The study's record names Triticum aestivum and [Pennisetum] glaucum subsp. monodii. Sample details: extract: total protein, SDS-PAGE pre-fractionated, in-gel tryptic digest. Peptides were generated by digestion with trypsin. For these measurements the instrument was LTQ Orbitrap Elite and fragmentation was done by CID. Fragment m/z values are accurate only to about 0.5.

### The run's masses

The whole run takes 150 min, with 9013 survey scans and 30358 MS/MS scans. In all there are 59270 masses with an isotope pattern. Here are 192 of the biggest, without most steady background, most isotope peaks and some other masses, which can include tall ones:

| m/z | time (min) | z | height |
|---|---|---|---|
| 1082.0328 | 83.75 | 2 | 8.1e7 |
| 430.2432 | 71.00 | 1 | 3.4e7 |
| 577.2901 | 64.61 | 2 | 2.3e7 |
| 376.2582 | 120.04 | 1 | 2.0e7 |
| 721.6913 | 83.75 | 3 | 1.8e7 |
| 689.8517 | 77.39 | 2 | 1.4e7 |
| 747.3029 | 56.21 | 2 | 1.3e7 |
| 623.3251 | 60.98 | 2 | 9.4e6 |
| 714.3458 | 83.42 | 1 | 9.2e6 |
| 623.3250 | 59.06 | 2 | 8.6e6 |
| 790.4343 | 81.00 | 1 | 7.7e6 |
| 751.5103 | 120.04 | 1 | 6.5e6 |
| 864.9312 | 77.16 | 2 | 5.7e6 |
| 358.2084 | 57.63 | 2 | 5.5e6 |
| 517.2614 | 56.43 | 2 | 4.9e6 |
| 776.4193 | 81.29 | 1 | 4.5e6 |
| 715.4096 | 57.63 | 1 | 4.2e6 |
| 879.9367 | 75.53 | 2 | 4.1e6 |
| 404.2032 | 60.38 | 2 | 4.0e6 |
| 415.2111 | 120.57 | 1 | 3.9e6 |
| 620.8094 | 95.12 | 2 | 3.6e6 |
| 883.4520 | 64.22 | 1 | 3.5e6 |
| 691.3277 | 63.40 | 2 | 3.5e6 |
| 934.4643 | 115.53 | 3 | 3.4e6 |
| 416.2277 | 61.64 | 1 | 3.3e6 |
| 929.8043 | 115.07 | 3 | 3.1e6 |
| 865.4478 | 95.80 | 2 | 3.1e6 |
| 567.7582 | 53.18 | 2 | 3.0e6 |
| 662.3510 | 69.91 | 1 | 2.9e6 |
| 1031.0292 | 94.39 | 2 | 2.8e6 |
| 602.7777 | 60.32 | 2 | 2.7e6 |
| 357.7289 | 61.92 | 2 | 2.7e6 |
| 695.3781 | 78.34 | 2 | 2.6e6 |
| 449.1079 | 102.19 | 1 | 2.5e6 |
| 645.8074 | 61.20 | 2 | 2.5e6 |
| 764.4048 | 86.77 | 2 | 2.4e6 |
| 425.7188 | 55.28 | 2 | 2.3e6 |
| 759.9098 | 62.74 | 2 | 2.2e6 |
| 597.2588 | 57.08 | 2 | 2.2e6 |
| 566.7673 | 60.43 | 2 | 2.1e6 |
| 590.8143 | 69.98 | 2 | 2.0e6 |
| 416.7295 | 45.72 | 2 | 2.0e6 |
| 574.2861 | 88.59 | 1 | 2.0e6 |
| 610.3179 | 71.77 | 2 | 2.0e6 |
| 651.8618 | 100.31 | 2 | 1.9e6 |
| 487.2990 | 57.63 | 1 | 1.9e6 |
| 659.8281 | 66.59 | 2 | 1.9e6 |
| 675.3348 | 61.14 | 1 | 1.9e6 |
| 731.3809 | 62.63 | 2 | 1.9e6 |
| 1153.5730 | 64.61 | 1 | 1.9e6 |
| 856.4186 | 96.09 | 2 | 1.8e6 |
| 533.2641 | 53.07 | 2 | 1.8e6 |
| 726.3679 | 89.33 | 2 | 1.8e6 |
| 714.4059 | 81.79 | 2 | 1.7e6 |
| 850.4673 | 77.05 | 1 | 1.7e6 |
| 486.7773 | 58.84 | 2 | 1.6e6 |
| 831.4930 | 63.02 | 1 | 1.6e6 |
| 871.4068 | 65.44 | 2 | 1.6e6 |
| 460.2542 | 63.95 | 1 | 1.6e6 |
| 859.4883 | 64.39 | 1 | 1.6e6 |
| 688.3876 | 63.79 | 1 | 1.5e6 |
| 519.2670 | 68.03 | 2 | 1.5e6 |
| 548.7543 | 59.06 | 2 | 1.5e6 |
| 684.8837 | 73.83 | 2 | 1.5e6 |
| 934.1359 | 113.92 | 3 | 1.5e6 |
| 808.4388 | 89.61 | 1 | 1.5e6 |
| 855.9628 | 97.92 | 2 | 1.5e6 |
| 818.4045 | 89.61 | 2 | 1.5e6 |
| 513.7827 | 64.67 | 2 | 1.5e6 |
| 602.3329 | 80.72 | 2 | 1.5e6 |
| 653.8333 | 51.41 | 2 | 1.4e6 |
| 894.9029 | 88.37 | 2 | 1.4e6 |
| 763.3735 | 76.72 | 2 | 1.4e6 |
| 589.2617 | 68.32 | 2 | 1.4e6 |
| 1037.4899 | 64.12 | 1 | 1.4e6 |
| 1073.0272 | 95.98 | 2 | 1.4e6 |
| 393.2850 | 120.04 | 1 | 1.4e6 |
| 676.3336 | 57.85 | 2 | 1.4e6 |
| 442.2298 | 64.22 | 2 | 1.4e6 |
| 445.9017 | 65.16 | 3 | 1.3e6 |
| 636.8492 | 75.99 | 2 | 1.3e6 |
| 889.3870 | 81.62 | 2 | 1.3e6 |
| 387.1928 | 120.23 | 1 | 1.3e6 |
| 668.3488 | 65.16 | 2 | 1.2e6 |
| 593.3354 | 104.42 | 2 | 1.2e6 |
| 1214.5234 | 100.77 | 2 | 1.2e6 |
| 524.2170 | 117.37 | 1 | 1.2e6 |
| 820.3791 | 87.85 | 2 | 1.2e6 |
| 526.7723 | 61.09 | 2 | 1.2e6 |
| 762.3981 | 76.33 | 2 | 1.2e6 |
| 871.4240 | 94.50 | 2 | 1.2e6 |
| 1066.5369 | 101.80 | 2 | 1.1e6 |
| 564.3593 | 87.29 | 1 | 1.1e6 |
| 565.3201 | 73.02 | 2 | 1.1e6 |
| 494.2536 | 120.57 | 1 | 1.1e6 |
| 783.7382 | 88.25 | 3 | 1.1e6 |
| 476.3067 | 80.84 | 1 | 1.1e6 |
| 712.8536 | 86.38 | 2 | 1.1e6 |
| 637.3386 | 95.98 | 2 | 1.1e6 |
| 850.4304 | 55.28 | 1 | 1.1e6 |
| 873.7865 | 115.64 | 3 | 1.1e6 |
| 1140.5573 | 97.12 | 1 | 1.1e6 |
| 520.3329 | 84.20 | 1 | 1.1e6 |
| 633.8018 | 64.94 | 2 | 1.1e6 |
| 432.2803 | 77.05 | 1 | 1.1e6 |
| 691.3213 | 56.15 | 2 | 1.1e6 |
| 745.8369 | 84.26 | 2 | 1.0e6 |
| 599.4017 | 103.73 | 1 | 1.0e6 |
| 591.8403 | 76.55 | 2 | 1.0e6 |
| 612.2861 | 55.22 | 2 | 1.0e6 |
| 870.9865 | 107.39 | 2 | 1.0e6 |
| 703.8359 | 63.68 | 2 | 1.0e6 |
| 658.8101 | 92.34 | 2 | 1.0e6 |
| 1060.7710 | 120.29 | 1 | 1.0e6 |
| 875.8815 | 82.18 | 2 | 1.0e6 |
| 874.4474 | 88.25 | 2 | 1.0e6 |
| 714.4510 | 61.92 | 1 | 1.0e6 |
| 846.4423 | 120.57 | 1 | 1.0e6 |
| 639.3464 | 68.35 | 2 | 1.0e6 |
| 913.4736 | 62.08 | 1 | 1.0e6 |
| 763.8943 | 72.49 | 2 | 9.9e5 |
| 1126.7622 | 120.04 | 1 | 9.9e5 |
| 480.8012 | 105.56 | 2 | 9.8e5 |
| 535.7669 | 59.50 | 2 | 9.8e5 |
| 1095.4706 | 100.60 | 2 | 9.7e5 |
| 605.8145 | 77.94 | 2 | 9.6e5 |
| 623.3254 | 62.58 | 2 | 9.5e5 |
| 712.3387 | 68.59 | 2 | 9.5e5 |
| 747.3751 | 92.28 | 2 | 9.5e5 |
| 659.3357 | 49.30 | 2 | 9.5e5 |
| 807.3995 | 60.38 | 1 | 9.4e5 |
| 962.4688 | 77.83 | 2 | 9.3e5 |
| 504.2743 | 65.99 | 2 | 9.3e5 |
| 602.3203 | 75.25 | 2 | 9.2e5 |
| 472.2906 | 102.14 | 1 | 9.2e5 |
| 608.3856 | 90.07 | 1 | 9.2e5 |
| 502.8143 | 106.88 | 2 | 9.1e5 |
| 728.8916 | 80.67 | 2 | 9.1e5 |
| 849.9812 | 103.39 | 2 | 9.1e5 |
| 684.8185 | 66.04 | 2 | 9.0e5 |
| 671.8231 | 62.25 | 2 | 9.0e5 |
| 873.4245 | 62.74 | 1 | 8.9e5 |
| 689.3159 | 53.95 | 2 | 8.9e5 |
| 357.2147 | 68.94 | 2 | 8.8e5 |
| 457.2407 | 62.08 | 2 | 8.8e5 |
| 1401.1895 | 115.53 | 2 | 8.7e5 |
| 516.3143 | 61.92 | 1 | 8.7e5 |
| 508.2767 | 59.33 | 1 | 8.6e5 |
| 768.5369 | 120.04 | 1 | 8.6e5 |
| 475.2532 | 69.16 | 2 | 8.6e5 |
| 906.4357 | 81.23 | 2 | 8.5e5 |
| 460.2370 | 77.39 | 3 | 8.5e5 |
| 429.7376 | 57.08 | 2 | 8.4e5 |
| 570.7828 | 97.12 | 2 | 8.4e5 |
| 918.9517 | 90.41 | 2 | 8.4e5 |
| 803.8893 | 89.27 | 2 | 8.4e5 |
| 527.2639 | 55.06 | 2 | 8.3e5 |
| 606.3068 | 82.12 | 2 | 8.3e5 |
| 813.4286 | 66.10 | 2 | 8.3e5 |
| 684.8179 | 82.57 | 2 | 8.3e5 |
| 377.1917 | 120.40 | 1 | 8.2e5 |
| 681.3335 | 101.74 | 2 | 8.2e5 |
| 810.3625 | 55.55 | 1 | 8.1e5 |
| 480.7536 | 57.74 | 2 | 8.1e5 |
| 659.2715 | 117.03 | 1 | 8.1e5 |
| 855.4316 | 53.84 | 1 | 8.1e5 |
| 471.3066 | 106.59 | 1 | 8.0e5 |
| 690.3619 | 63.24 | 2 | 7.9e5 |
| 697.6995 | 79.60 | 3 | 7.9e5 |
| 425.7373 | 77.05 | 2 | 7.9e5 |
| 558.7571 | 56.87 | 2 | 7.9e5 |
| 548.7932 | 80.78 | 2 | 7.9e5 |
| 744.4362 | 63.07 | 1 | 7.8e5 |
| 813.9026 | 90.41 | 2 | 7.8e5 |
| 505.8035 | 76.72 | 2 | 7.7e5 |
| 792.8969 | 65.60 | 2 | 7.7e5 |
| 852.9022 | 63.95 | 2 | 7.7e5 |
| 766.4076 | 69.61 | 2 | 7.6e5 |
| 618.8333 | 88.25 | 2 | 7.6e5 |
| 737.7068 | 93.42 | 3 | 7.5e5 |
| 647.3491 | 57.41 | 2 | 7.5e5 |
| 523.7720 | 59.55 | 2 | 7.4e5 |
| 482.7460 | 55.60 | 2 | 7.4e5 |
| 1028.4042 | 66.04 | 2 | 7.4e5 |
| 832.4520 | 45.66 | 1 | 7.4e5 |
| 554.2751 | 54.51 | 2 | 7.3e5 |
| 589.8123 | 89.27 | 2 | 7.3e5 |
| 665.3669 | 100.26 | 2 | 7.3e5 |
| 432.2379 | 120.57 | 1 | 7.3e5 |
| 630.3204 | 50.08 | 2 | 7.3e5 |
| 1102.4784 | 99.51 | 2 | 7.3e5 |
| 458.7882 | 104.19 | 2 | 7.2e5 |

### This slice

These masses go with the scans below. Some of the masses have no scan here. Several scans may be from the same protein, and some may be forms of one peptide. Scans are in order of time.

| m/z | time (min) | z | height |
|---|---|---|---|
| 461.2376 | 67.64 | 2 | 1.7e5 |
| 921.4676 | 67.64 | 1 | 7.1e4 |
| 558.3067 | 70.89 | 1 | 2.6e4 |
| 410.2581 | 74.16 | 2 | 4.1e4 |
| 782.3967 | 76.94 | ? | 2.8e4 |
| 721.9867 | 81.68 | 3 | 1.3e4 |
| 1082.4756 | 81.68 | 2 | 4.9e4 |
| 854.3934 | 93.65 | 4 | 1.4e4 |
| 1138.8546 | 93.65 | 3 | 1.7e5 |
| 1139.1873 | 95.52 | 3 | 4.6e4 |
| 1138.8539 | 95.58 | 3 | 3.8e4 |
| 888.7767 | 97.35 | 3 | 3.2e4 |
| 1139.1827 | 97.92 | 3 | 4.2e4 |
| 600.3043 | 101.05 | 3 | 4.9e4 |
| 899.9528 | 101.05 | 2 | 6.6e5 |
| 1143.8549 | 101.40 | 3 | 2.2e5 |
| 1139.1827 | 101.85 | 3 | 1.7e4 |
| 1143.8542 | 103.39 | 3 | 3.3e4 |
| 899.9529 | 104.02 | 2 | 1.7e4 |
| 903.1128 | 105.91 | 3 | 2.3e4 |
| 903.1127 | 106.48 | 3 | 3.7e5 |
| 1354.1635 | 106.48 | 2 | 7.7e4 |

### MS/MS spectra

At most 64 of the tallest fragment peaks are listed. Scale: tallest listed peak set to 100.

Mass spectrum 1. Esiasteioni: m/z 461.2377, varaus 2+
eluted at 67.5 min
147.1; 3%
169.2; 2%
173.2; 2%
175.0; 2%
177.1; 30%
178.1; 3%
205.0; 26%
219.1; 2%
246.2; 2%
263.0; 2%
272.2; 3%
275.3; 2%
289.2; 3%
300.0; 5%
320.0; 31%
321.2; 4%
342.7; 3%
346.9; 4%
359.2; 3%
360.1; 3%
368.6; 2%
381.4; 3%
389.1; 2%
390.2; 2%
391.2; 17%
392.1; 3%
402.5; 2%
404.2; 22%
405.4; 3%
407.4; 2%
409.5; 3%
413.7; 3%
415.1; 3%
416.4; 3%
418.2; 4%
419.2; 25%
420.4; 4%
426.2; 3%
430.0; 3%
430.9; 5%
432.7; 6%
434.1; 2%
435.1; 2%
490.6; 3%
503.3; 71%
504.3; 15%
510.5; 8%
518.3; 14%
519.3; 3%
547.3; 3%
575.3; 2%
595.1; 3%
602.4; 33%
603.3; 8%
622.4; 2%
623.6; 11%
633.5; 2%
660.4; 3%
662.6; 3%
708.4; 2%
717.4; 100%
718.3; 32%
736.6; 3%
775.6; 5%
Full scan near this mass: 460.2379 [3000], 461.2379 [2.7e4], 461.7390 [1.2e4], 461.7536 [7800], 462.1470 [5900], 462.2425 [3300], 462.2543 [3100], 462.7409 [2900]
Possible identities:
- GFDVVDAAK	near certain
Fragment assignments: 147.1 y1 | 177.1 a2 | 205.0 b2 | 289.2 y3 | 320.0 b3 | 391.2 a4 | 404.2 y4 | 419.2 b4 | 420.4 b4 M+1 | 503.3 y5 | 504.3 y5 M+1 | 518.3 b5 | 519.3 b5 M+1 | 602.4 y6 | 603.3 y6 M+1 | 717.4 y7 | 718.3 y7 M+1

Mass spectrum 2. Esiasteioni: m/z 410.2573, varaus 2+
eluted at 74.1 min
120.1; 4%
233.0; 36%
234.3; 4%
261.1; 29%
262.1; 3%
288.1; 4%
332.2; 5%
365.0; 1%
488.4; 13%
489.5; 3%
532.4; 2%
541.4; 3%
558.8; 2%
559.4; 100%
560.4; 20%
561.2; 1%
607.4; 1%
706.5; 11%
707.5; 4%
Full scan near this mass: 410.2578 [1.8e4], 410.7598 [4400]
Possible identities:
- IFASLIR	near certain
Fragment assignments: 120.1 imm. F | 233.0 a2 | 261.1 b2 | 288.1 y2 | 332.2 b3 | 488.4 y4 | 489.5 y4 M+1 | 532.4 b5 | 541.4 y5-H2O | 559.4 y5 | 560.4 y5 M+1 | 706.5 y6 | 707.5 y6 M+1

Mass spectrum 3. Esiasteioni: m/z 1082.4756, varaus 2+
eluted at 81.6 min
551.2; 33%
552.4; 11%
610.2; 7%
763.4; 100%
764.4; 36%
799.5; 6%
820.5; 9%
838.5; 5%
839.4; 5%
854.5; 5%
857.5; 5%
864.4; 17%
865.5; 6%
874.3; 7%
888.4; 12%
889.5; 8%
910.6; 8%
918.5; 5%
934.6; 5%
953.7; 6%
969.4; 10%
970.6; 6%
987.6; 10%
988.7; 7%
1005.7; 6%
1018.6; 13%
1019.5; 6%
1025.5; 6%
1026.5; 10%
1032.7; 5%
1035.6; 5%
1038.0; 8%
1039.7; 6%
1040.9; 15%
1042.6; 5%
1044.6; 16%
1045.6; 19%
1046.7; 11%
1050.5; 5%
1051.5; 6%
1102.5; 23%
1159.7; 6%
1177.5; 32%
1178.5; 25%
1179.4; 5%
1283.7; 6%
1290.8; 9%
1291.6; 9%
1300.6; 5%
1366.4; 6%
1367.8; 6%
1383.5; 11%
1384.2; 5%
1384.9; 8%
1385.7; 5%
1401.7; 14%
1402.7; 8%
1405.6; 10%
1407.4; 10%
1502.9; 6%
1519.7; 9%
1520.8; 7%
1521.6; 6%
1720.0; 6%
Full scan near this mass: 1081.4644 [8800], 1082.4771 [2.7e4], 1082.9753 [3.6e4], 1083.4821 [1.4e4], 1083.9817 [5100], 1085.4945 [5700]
Possible identities:
- NGDGTSLNDLDPTTPDNFDR	near certain
Fragment assignments: 551.2 y4 | 763.4 y6 | 764.4 y6 M+1 | 857.5 b9-NH3 | 864.4 y7 | 865.5 y7 M+1 | 874.3 b9 | 969.4 b10-H2O | 970.6 b10-H2O M+1 | 987.6 b10 | 988.7 b10 M+1 | 1025.5 y19++ | 1044.6 y9-H2O | 1045.6 y9-NH3 | 1046.7 y9-NH3 M+1 | 1102.5 b11 | 1177.5 y10 | 1178.5 y10 M+1 | 1283.7 b13-NH3 | 1290.8 y11 | 1291.6 y11 M+1 | 1300.6 b13 | 1383.5 b14-H2O | 1401.7 b14 | 1402.7 b14 M+1 | 1405.6 y12 | 1519.7 y13 | 1520.8 y13 M+1 | 1720.0 y15

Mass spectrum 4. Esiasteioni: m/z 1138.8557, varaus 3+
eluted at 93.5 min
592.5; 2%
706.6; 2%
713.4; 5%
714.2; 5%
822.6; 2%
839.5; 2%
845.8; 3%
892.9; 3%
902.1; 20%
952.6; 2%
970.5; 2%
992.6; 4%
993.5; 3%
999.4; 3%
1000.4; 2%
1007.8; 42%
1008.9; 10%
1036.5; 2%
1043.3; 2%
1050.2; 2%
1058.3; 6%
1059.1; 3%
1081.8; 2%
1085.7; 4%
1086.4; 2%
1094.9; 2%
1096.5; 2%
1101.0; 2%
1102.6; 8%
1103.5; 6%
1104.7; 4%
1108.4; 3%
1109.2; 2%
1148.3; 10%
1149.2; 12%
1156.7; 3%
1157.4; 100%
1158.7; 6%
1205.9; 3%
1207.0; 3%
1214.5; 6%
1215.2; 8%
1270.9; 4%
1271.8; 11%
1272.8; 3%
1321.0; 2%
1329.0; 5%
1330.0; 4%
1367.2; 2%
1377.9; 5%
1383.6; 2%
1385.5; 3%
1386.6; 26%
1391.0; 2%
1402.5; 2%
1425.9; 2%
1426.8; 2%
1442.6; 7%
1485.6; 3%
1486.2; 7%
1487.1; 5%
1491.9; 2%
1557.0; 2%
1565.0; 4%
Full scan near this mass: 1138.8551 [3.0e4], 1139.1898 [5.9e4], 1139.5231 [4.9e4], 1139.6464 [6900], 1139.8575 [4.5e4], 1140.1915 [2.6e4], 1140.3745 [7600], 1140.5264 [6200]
Possible identities:
- NGDGTSLNDLDPTTPDNFDRNYFTNLEVNR	very likely
Fragment assignments: 713.4 y11++ | 992.6 y8 | 1007.8 y16++ | 1058.3 y17++ | 1102.6 b11 | 1103.5 b11 M+1 | 1148.3 y19-H2O++ | 1157.4 y19++ | 1214.5 y20++ | 1383.6 b14-H2O

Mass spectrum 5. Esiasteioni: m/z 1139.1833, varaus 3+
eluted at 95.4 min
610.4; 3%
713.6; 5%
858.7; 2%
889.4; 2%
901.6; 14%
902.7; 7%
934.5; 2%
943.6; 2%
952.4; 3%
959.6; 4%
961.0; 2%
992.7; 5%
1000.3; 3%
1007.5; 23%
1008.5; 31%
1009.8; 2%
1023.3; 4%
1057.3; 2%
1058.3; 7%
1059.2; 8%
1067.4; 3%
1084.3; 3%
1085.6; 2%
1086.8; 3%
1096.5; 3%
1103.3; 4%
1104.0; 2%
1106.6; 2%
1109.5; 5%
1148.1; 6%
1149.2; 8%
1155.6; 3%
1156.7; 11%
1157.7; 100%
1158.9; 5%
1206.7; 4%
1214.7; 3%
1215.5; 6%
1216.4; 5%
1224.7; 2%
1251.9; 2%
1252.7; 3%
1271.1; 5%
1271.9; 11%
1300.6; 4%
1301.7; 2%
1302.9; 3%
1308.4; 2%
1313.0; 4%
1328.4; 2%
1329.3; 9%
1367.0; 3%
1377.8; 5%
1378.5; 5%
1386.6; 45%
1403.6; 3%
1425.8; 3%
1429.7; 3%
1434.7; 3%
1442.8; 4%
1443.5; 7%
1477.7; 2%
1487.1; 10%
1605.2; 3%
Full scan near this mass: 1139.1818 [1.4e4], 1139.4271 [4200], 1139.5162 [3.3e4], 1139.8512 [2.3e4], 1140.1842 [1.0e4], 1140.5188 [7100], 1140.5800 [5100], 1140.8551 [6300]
Possible identities:
- NGDGTSLN[+0.9840]DLDPTTPDNFDRNYFTNLEVNR	long shot
- NGDGTSLNDLDPTTPDNFDRN[+0.9840]YFTNLEVNR	long shot
- NGDGTSLNDLDPTTPDN[+0.9840]FDRNYFTNLEVNR	long shot
Fragment assignments under the best match: 901.6 y14++ | 1007.5 y16++ | 1103.3 b11 | 1155.6 y9 | 1156.7 y19++ | 1214.7 y20++ | 1271.1 y21++ | 1386.6 y23++ | 1425.8 y11 | 1442.8 y24++

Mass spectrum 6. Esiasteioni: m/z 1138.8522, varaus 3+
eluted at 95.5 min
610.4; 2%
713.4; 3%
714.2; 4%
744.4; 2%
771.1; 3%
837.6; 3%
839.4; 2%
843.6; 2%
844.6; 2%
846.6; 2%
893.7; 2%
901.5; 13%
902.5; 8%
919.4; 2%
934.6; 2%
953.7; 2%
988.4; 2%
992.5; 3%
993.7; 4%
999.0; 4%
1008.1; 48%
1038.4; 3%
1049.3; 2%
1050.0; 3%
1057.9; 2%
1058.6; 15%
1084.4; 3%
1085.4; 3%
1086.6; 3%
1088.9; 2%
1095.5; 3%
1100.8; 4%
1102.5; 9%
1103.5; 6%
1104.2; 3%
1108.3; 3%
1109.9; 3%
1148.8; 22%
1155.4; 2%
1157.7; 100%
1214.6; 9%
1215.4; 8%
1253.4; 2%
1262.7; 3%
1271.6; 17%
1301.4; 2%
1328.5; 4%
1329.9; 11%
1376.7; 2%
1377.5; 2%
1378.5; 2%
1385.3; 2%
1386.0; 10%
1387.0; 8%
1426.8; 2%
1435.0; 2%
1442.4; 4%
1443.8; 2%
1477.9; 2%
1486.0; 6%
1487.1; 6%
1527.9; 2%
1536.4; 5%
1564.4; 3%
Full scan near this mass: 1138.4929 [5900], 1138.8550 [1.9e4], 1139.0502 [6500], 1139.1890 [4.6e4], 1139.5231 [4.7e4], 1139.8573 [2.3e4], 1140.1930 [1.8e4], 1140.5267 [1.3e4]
Same precursor as scan 4, but 2 min later. Shared peaks include scan 4's b11, y8, y11++ and y20++.
Possible identities:
- NGDGTSLNDLDPTTPDNFDRNYFTNLEVNR	near certain
Fragment assignments: 713.4 y11++ | 771.1 y12++ | 844.6 y13++ | 901.5 y14++ | 992.5 y8 | 1084.4 b11-H2O | 1085.4 b11-NH3 | 1102.5 b11 | 1103.5 b11 M+1 | 1148.8 y19-NH3++ | 1214.6 y20++ | 1328.5 y22++ | 1386.0 y23++ | 1442.4 y24++ | 1486.0 y25++ | 1536.4 y26++

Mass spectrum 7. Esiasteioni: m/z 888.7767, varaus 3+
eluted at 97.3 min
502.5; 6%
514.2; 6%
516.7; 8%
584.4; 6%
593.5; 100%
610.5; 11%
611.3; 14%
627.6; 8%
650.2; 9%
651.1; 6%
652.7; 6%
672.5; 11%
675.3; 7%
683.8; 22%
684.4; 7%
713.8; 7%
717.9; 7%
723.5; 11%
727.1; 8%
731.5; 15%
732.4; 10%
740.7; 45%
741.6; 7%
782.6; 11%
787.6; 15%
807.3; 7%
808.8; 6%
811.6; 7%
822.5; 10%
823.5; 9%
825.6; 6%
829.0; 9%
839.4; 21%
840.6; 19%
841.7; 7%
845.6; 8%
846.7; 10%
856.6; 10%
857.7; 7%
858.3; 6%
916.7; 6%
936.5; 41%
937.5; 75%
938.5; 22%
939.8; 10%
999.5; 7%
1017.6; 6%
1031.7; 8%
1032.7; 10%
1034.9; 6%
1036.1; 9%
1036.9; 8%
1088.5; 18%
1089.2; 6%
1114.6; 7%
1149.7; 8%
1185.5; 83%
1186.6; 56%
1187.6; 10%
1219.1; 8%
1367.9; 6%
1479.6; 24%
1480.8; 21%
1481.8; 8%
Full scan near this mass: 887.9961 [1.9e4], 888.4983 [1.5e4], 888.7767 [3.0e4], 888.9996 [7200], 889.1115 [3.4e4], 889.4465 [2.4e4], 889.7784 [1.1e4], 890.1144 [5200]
Possible identities:
- LDSFTSSKADAENLPGPFDGLDVLR	very likely
Fragment assignments: 502.5 y4 | 593.5 y11++ | 650.2 y12++ | 672.5 y6 | 683.8 b13++ | 731.5 b14-H2O++ | 740.7 b14++ | 787.6 y7 | 937.5 b9 | 938.5 b9 M+1 | 1031.7 y9 | 1088.5 y10 | 1185.5 y11 | 1186.6 y11 M+1 | 1219.1 y23++ | 1479.6 b14

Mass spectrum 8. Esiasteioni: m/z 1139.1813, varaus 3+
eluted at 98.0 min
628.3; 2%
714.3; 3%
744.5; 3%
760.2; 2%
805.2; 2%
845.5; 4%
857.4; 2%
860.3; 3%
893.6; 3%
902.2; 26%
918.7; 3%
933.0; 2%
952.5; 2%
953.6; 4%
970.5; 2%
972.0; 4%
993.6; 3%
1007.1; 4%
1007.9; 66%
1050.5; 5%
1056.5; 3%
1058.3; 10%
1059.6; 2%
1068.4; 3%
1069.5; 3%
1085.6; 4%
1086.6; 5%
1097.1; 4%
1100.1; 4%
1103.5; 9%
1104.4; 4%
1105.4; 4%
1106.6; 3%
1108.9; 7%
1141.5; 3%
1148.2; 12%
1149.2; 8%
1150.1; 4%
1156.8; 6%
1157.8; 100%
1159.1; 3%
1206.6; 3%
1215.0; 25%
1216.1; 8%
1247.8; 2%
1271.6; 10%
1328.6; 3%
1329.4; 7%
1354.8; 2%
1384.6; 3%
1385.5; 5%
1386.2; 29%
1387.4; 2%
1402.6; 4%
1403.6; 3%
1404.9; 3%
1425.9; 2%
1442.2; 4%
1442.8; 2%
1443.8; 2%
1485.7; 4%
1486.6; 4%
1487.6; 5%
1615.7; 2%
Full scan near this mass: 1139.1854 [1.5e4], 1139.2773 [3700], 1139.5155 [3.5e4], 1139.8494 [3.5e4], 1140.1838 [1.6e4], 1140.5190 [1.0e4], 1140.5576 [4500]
Possible identities:
- NGDGTSLNDLDPTTPDNFDRN[+0.9840]YFTNLEVNR	long shot
- NGDGTSLNDLDPTTPDN[+0.9840]FDRNYFTNLEVNR	long shot
- NGDGTSLNDLDPTTPDNFDRNYFTN[+0.9840]LEVNR	long shot
- NGDGTSLNDLDPTTPDNFDRNYFTNLEVN[+0.9840]R	long shot
Fragment assignments under the best match: 628.3 b7-NH3 | 744.5 y6 | 845.5 y7 | 902.2 y14++ | 1007.9 y16++ | 1058.3 y17++ | 1157.8 y19++ | 1215.0 y20++ | 1271.6 y21++ | 1386.2 y23++ | 1442.8 y24++

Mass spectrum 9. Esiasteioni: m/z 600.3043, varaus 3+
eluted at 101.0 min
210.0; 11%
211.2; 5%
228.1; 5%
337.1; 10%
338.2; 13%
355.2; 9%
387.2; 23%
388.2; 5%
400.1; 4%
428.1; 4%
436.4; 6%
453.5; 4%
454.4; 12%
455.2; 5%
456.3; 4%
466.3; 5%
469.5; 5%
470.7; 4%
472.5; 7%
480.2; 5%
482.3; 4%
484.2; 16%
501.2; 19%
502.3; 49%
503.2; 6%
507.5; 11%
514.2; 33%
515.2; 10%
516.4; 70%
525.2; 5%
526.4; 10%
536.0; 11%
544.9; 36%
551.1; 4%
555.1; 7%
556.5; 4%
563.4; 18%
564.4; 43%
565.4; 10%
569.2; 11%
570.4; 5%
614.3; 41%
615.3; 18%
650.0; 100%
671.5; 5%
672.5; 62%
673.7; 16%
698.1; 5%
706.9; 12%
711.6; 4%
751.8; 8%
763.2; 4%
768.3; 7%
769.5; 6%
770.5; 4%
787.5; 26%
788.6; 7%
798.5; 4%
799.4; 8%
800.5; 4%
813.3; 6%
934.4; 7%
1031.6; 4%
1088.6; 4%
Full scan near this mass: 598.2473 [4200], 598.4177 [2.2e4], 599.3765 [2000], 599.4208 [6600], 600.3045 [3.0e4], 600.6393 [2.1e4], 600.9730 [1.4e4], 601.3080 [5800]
Relative to scan 7, the neutral mass is about 865.42 Da lighter. Shared peaks include that scan's y4, y6, y7, y9, y10 and y12++. Moved by the same mass: scan 7's b14 to 614.3 (b6 here).
Possible identities:
- ADAENLPGPFDGLDVLR	near certain
Fragment assignments: 387.2 b4 or y3 | 484.2 b5-NH3 | 501.2 b5 | 502.3 y4 | 503.2 y4 M+1 | 516.4 y9++ | 536.0 y10-H2O++ | 544.9 y10++ | 564.4 b11++ | 614.3 b6 | 650.0 y12++ | 672.5 y6 | 673.7 y6 M+1 | 706.9 y13++ or b14++ | 768.3 b8 | 787.5 y7 | 788.6 y7 M+1 | 934.4 y8 | 1031.6 y9 | 1088.6 y10

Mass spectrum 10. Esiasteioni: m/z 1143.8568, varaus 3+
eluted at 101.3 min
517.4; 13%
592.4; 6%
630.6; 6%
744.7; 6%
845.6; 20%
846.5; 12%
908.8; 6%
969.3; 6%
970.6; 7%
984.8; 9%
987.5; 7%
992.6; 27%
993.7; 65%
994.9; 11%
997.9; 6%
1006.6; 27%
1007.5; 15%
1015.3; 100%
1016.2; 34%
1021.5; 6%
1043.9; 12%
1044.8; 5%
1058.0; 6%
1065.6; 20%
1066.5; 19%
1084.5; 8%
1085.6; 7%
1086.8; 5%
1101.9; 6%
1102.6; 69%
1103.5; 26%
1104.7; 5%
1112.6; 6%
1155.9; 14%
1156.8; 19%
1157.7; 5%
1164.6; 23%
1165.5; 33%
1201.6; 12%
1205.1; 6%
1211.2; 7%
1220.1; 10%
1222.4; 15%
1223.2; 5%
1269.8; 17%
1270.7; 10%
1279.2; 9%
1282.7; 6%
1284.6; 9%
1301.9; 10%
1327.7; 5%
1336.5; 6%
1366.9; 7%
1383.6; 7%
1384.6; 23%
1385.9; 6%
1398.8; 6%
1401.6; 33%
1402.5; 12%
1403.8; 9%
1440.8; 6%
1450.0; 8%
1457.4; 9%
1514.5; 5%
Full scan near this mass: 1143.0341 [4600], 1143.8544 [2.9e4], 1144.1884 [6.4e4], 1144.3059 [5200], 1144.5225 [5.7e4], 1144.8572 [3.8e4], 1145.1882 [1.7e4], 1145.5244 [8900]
Possible identities:
- NGDGTSLNDLDPTTPDNFDK[+43.0058]NYFTNLEVNR	very likely
Fragment assignments: 517.4 y4 | 630.6 y5 | 845.6 y7 | 846.5 y7 M+1 | 970.6 b10-NH3 | 987.5 b10 | 992.6 y8 | 1015.3 y16++ | 1065.6 y17++ | 1084.5 b11-H2O | 1102.6 b11 | 1103.5 b11 M+1 | 1155.9 y9 or y19-H2O++ | 1164.6 y19++ | 1222.4 y20++ | 1269.8 y10 | 1270.7 y10 M+1 | 1282.7 b13-H2O | 1336.5 y22++ | 1401.6 b14 | 1402.5 b14 M+1 | 1440.8 y11 | 1450.0 y24++ | 1457.4 b26++

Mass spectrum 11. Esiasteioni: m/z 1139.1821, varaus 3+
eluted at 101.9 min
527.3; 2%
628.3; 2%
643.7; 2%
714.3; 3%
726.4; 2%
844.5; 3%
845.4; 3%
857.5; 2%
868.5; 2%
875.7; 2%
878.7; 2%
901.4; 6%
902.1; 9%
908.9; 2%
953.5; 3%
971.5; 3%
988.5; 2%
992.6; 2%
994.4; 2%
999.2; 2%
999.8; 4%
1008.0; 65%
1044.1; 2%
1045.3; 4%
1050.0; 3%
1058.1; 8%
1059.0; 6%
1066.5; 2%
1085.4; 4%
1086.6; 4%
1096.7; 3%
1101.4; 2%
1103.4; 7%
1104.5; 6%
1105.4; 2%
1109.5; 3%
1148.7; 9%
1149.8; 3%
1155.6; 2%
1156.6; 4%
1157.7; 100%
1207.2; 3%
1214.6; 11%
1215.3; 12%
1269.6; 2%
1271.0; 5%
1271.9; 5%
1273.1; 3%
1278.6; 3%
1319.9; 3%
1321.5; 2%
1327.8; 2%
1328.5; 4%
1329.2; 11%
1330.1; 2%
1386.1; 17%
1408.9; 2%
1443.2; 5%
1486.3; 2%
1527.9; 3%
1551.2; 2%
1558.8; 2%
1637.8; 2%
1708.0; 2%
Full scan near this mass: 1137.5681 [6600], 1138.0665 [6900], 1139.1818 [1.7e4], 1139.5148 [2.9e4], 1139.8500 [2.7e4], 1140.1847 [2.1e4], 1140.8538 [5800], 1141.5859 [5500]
Against scan 4, this peptide measures about 0.98 Da heavier. Recurring here: scan 4's y8, y17++ and y20++.
Possible identities:
- NGDGTSLN[+0.9840]DLDPTTPDNFDRNYFTNLEVNR	toss-up
- NGDGTSLNDLDPTTPDN[+0.9840]FDRNYFTNLEVNR	long shot
- NGDGTSLNDLDPTTPDNFDRN[+0.9840]YFTNLEVNR	long shot
Fragment assignments under the best match: 844.5 y13++ | 901.4 y14++ | 971.5 b10-NH3 | 988.5 b10 | 992.6 y8 | 1058.1 y17++ | 1085.4 b11-H2O | 1103.4 b11 | 1104.5 b11 M+1 | 1155.6 y9 | 1214.6 y20++ | 1269.6 y10 | 1271.0 y21++ | 1386.1 y23++

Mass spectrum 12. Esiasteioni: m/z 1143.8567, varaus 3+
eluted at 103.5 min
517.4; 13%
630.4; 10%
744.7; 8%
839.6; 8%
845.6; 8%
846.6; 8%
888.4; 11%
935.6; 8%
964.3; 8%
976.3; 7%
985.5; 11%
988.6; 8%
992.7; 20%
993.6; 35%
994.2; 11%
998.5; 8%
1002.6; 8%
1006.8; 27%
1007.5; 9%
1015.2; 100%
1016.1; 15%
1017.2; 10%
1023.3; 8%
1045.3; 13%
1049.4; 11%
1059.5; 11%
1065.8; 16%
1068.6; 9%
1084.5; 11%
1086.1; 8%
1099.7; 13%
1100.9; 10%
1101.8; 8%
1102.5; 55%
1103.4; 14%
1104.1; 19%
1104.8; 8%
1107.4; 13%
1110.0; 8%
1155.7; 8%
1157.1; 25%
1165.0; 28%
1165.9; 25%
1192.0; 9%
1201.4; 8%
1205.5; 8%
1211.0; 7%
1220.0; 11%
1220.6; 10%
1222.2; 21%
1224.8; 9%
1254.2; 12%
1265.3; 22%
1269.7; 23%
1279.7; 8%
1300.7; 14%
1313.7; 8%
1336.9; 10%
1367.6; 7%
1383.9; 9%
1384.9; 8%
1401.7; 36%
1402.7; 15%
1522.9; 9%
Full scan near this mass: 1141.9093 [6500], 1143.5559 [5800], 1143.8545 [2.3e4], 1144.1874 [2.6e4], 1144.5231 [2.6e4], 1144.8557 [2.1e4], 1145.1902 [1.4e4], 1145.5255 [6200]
Possible identities:
- NGDGTSLNDLDPTTPDNFDK[+43.0058]NYFTNLEVNR	toss-up
Fragment assignments: 517.4 y4 | 630.4 y5 | 845.6 y7 | 992.7 y8 | 1015.2 y16++ | 1065.8 y17++ | 1084.5 b11-H2O | 1102.5 b11 | 1103.4 b11 M+1 | 1165.0 y19++ | 1220.0 b22++ | 1222.2 y20++ | 1269.7 y10 | 1300.7 b13 | 1401.7 b14 | 1402.7 b14 M+1

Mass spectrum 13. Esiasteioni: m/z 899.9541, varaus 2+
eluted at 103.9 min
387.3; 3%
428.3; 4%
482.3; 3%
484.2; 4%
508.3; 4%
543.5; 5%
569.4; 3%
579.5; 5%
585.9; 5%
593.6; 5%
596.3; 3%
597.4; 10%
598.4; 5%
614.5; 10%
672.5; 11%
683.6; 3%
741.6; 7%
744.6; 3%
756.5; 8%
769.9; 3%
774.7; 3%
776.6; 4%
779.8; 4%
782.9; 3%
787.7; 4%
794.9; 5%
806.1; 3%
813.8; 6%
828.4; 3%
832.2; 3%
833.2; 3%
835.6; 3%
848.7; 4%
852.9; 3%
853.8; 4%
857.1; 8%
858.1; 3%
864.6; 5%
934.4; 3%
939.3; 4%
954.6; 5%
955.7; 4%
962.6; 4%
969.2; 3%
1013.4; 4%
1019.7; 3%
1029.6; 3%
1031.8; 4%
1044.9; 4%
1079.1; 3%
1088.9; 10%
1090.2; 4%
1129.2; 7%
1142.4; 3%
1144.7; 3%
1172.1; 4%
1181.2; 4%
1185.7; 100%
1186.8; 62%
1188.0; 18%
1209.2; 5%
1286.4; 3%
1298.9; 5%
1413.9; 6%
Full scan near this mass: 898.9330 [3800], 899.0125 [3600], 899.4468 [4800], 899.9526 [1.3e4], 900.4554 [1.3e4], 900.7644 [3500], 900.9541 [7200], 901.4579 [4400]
Same neutral mass as scan 9, at another charge, but 3 min later. Recurring here: scan 9's b6, y6, y7, y9 and y10.
Possible identities:
- ADAENLPGPFDGLDVLR	near certain
Fragment assignments: 387.3 b4 | 597.4 b6-NH3 | 598.4 b6-NH3 M+1 | 614.5 b6 | 672.5 y6 | 787.7 y7 | 864.6 y16++ | 1031.8 y9 | 1088.9 y10 | 1185.7 y11 | 1186.8 y11 M+1 | 1298.9 y12

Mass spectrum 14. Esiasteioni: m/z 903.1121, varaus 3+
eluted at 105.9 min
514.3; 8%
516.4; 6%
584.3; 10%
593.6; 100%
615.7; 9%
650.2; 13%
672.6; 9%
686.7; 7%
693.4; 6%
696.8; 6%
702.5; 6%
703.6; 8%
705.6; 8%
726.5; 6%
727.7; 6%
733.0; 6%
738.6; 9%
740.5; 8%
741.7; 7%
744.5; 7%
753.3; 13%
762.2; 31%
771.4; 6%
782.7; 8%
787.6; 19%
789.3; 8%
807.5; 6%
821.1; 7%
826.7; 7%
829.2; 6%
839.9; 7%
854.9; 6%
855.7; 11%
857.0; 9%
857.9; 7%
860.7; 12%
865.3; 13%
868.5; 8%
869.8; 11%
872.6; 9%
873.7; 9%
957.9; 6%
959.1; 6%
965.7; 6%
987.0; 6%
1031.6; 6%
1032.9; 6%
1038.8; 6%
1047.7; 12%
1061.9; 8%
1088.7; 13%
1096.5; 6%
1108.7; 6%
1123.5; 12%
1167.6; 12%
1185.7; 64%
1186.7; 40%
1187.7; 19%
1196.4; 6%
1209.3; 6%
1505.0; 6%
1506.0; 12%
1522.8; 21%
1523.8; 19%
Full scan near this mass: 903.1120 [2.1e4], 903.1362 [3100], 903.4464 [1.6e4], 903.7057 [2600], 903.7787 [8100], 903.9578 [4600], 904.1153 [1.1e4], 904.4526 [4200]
Possible identities:
- LDSFTSSK[+43.0058]ADAENLPGPFDGLDVLR	long shot
Fragment assignments: 516.4 y9++ | 593.6 y11++ | 615.7 y5 | 650.2 y12++ | 672.6 y6 | 705.6 b13++ | 738.6 b7 | 762.2 b14++ | 787.6 y7 | 855.7 y16-H2O++ | 1031.6 y9 | 1088.7 y10 | 1123.5 y21++ | 1167.6 y11-H2O | 1185.7 y11 | 1186.7 y11 M+1 | 1522.8 b14 | 1523.8 b14 M+1

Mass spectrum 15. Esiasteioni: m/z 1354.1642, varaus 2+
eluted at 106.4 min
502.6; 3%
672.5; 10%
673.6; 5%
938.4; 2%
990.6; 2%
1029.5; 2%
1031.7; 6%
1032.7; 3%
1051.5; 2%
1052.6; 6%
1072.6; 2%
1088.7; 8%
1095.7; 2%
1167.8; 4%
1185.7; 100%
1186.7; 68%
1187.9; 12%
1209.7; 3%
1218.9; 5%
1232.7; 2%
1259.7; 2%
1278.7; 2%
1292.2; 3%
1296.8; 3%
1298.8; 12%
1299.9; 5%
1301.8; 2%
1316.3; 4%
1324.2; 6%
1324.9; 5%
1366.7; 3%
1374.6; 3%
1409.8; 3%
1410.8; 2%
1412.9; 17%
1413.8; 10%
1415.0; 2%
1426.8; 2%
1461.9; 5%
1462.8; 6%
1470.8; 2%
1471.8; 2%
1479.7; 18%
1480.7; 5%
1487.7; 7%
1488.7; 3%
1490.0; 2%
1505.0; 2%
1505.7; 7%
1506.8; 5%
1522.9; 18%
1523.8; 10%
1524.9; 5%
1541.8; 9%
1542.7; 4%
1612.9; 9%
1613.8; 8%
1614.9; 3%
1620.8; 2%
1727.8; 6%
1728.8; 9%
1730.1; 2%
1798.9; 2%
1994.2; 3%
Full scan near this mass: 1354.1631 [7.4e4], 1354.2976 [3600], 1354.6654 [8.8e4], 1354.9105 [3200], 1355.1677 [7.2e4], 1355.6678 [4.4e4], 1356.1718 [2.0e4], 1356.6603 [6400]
Relative to scan 7, this peptide measures about 43.01 Da heavier. Recurring here: scan 7's y6, y9, y10 and y11. Shifted by that mass: scan 7's b14 to 1522.9.
Possible identities:
- LDSFTSSK[+43.0058]ADAENLPGPFDGLDVLR	toss-up
- [+43.0058]-LDSFTSSKADAENLPGPFDGLDVLR	long shot
Fragment assignments under the best match: 672.5 y6 | 673.6 y6 M+1 | 1031.7 y9 | 1032.7 y9 M+1 | 1088.7 y10 | 1095.7 b10 | 1167.8 y11-H2O | 1185.7 y11 | 1186.7 y11 M+1 | 1278.7 b12-NH3 | 1298.8 y12 | 1299.9 y12 M+1 | 1409.8 b13 | 1410.8 b13 M+1 | 1412.9 y13 | 1413.8 y13 M+1 | 1505.7 b14-NH3 | 1506.8 b14-NH3 M+1 | 1522.9 b14 | 1523.8 b14 M+1 | 1541.8 y14 | 1542.7 y14 M+1 | 1612.9 y15 | 1613.8 y15 M+1 | 1727.8 y16 | 1798.9 y17

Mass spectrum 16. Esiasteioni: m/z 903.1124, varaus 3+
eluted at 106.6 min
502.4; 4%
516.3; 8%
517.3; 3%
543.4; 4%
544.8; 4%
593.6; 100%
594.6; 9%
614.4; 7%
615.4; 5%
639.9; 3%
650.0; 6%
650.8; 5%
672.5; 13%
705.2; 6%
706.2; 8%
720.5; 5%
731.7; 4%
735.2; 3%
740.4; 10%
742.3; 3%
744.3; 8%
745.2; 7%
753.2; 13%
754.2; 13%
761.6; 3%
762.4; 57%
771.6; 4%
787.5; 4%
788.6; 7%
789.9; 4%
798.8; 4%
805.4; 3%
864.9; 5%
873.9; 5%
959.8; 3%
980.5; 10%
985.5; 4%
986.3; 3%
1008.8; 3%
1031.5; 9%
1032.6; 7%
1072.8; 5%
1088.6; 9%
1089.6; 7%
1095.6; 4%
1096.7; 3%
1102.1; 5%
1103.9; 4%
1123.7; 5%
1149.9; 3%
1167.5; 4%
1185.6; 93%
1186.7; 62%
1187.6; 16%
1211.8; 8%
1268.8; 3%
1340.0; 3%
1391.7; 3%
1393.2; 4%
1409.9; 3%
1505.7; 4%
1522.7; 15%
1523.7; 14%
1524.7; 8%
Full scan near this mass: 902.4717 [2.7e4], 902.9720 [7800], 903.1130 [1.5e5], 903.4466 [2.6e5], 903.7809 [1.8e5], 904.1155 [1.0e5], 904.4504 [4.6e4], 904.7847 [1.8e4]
Against scan 7, this peptide measures about 43.01 Da heavier. Shared peaks include scan 7's y4, y6, y7, y9, y10, y11, y11++ and y12++. Moved by the same mass: that scan's b9 to 980.5, b14 to 1522.7.
Possible identities:
- LDSFTSSK[+43.0058]ADAENLPGPFDGLDVLR	very likely
Fragment assignments: 502.4 y4 | 516.3 y9++ | 544.8 y10++ | 593.6 y11++ | 650.0 y12++ | 672.5 y6 | 753.2 b14-H2O++ or b14-NH3++ | 771.6 y14++ | 787.5 y7 | 980.5 b9 | 985.5 y18++ | 1031.5 y9 | 1032.6 y9 M+1 | 1072.8 y20++ | 1088.6 y10 | 1089.6 y10 M+1 | 1095.6 b10 | 1185.6 y11 | 1186.7 y11 M+1 | 1391.7 b13-H2O | 1522.7 b14 | 1523.7 b14 M+1

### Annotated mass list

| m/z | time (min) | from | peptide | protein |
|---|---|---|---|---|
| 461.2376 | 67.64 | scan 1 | GFDVVDAAK | Peroxidase (A0A9R1LYU4) |
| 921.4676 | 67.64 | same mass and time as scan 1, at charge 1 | GFDVVDAAK | Peroxidase (A0A9R1LYU4) |
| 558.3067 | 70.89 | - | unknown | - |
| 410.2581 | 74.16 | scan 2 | IFASLIR | Peroxidase (A0A9R1LYU4) |
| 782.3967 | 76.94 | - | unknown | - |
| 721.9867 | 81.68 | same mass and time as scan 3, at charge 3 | NGDGTSLNDLDPTTPDNFDR | Peroxidase (A0A9R1LYU4) |
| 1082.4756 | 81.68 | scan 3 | NGDGTSLNDLDPTTPDNFDR | Peroxidase (A0A9R1LYU4) |
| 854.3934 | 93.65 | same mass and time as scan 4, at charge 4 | NGDGTSLNDLDPTTPDNFDRNYFTNLEVNR | Peroxidase (A0A9R1LYU4) |
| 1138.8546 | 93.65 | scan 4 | NGDGTSLNDLDPTTPDNFDRNYFTNLEVNR | Peroxidase (A0A9R1LYU4) |
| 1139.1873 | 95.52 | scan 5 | NGDGTSLN[+0.9840]DLDPTTPDNFDRNYFTNLEVNR (only a guess) | Peroxidase (A0A9R1LYU4), if the peptide is right |
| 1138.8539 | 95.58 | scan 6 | NGDGTSLNDLDPTTPDNFDRNYFTNLEVNR | Peroxidase (A0A9R1LYU4) |
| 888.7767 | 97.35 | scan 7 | LDSFTSSKADAENLPGPFDGLDVLR | Peroxidase (A0A9R1LYU4) |
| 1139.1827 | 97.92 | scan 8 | NGDGTSLNDLDPTTPDNFDRN[+0.9840]YFTNLEVNR (only a guess) | Peroxidase (A0A9R1LYU4), if the peptide is right |
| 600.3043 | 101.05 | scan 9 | ADAENLPGPFDGLDVLR | Peroxidase (A0A9R1LYU4) |
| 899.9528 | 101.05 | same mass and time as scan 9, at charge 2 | ADAENLPGPFDGLDVLR | Peroxidase (A0A9R1LYU4) |
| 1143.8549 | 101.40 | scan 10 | NGDGTSLNDLDPTTPDNFDK[+43.0058]NYFTNLEVNR | a variant or close relative of Peroxidase (A0A9R1LYU4) |
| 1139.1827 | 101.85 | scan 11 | NGDGTSLN[+0.9840]DLDPTTPDNFDRNYFTNLEVNR (site uncertain) | Peroxidase (A0A9R1LYU4) |
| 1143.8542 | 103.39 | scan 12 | NGDGTSLNDLDPTTPDNFDK[+43.0058]NYFTNLEVNR (only a guess) | a variant or close relative of Peroxidase (A0A9R1LYU4), if the peptide is right |
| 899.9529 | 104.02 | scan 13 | ADAENLPGPFDGLDVLR | Peroxidase (A0A9R1LYU4) |
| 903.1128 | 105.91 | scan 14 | LDSFTSSK[+43.0058]ADAENLPGPFDGLDVLR (only a guess) | Peroxidase (A0A9R1LYU4), if the peptide is right |
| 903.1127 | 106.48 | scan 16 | LDSFTSSK[+43.0058]ADAENLPGPFDGLDVLR | Peroxidase (A0A9R1LYU4) |
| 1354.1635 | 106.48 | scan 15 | LDSFTSSK[+43.0058]ADAENLPGPFDGLDVLR (site uncertain) | Peroxidase (A0A9R1LYU4) |

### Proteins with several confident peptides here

- Scans 1, 2, 3, 4, 6, 7, 9, 10, 11, 13, 15 and 16: 7 peptides of Peroxidase (CFC21_099336, A0A9R1LYU4, Triticum aestivum) or of its close relatives. Scans 5, 8, 12 and 14 may belong here too.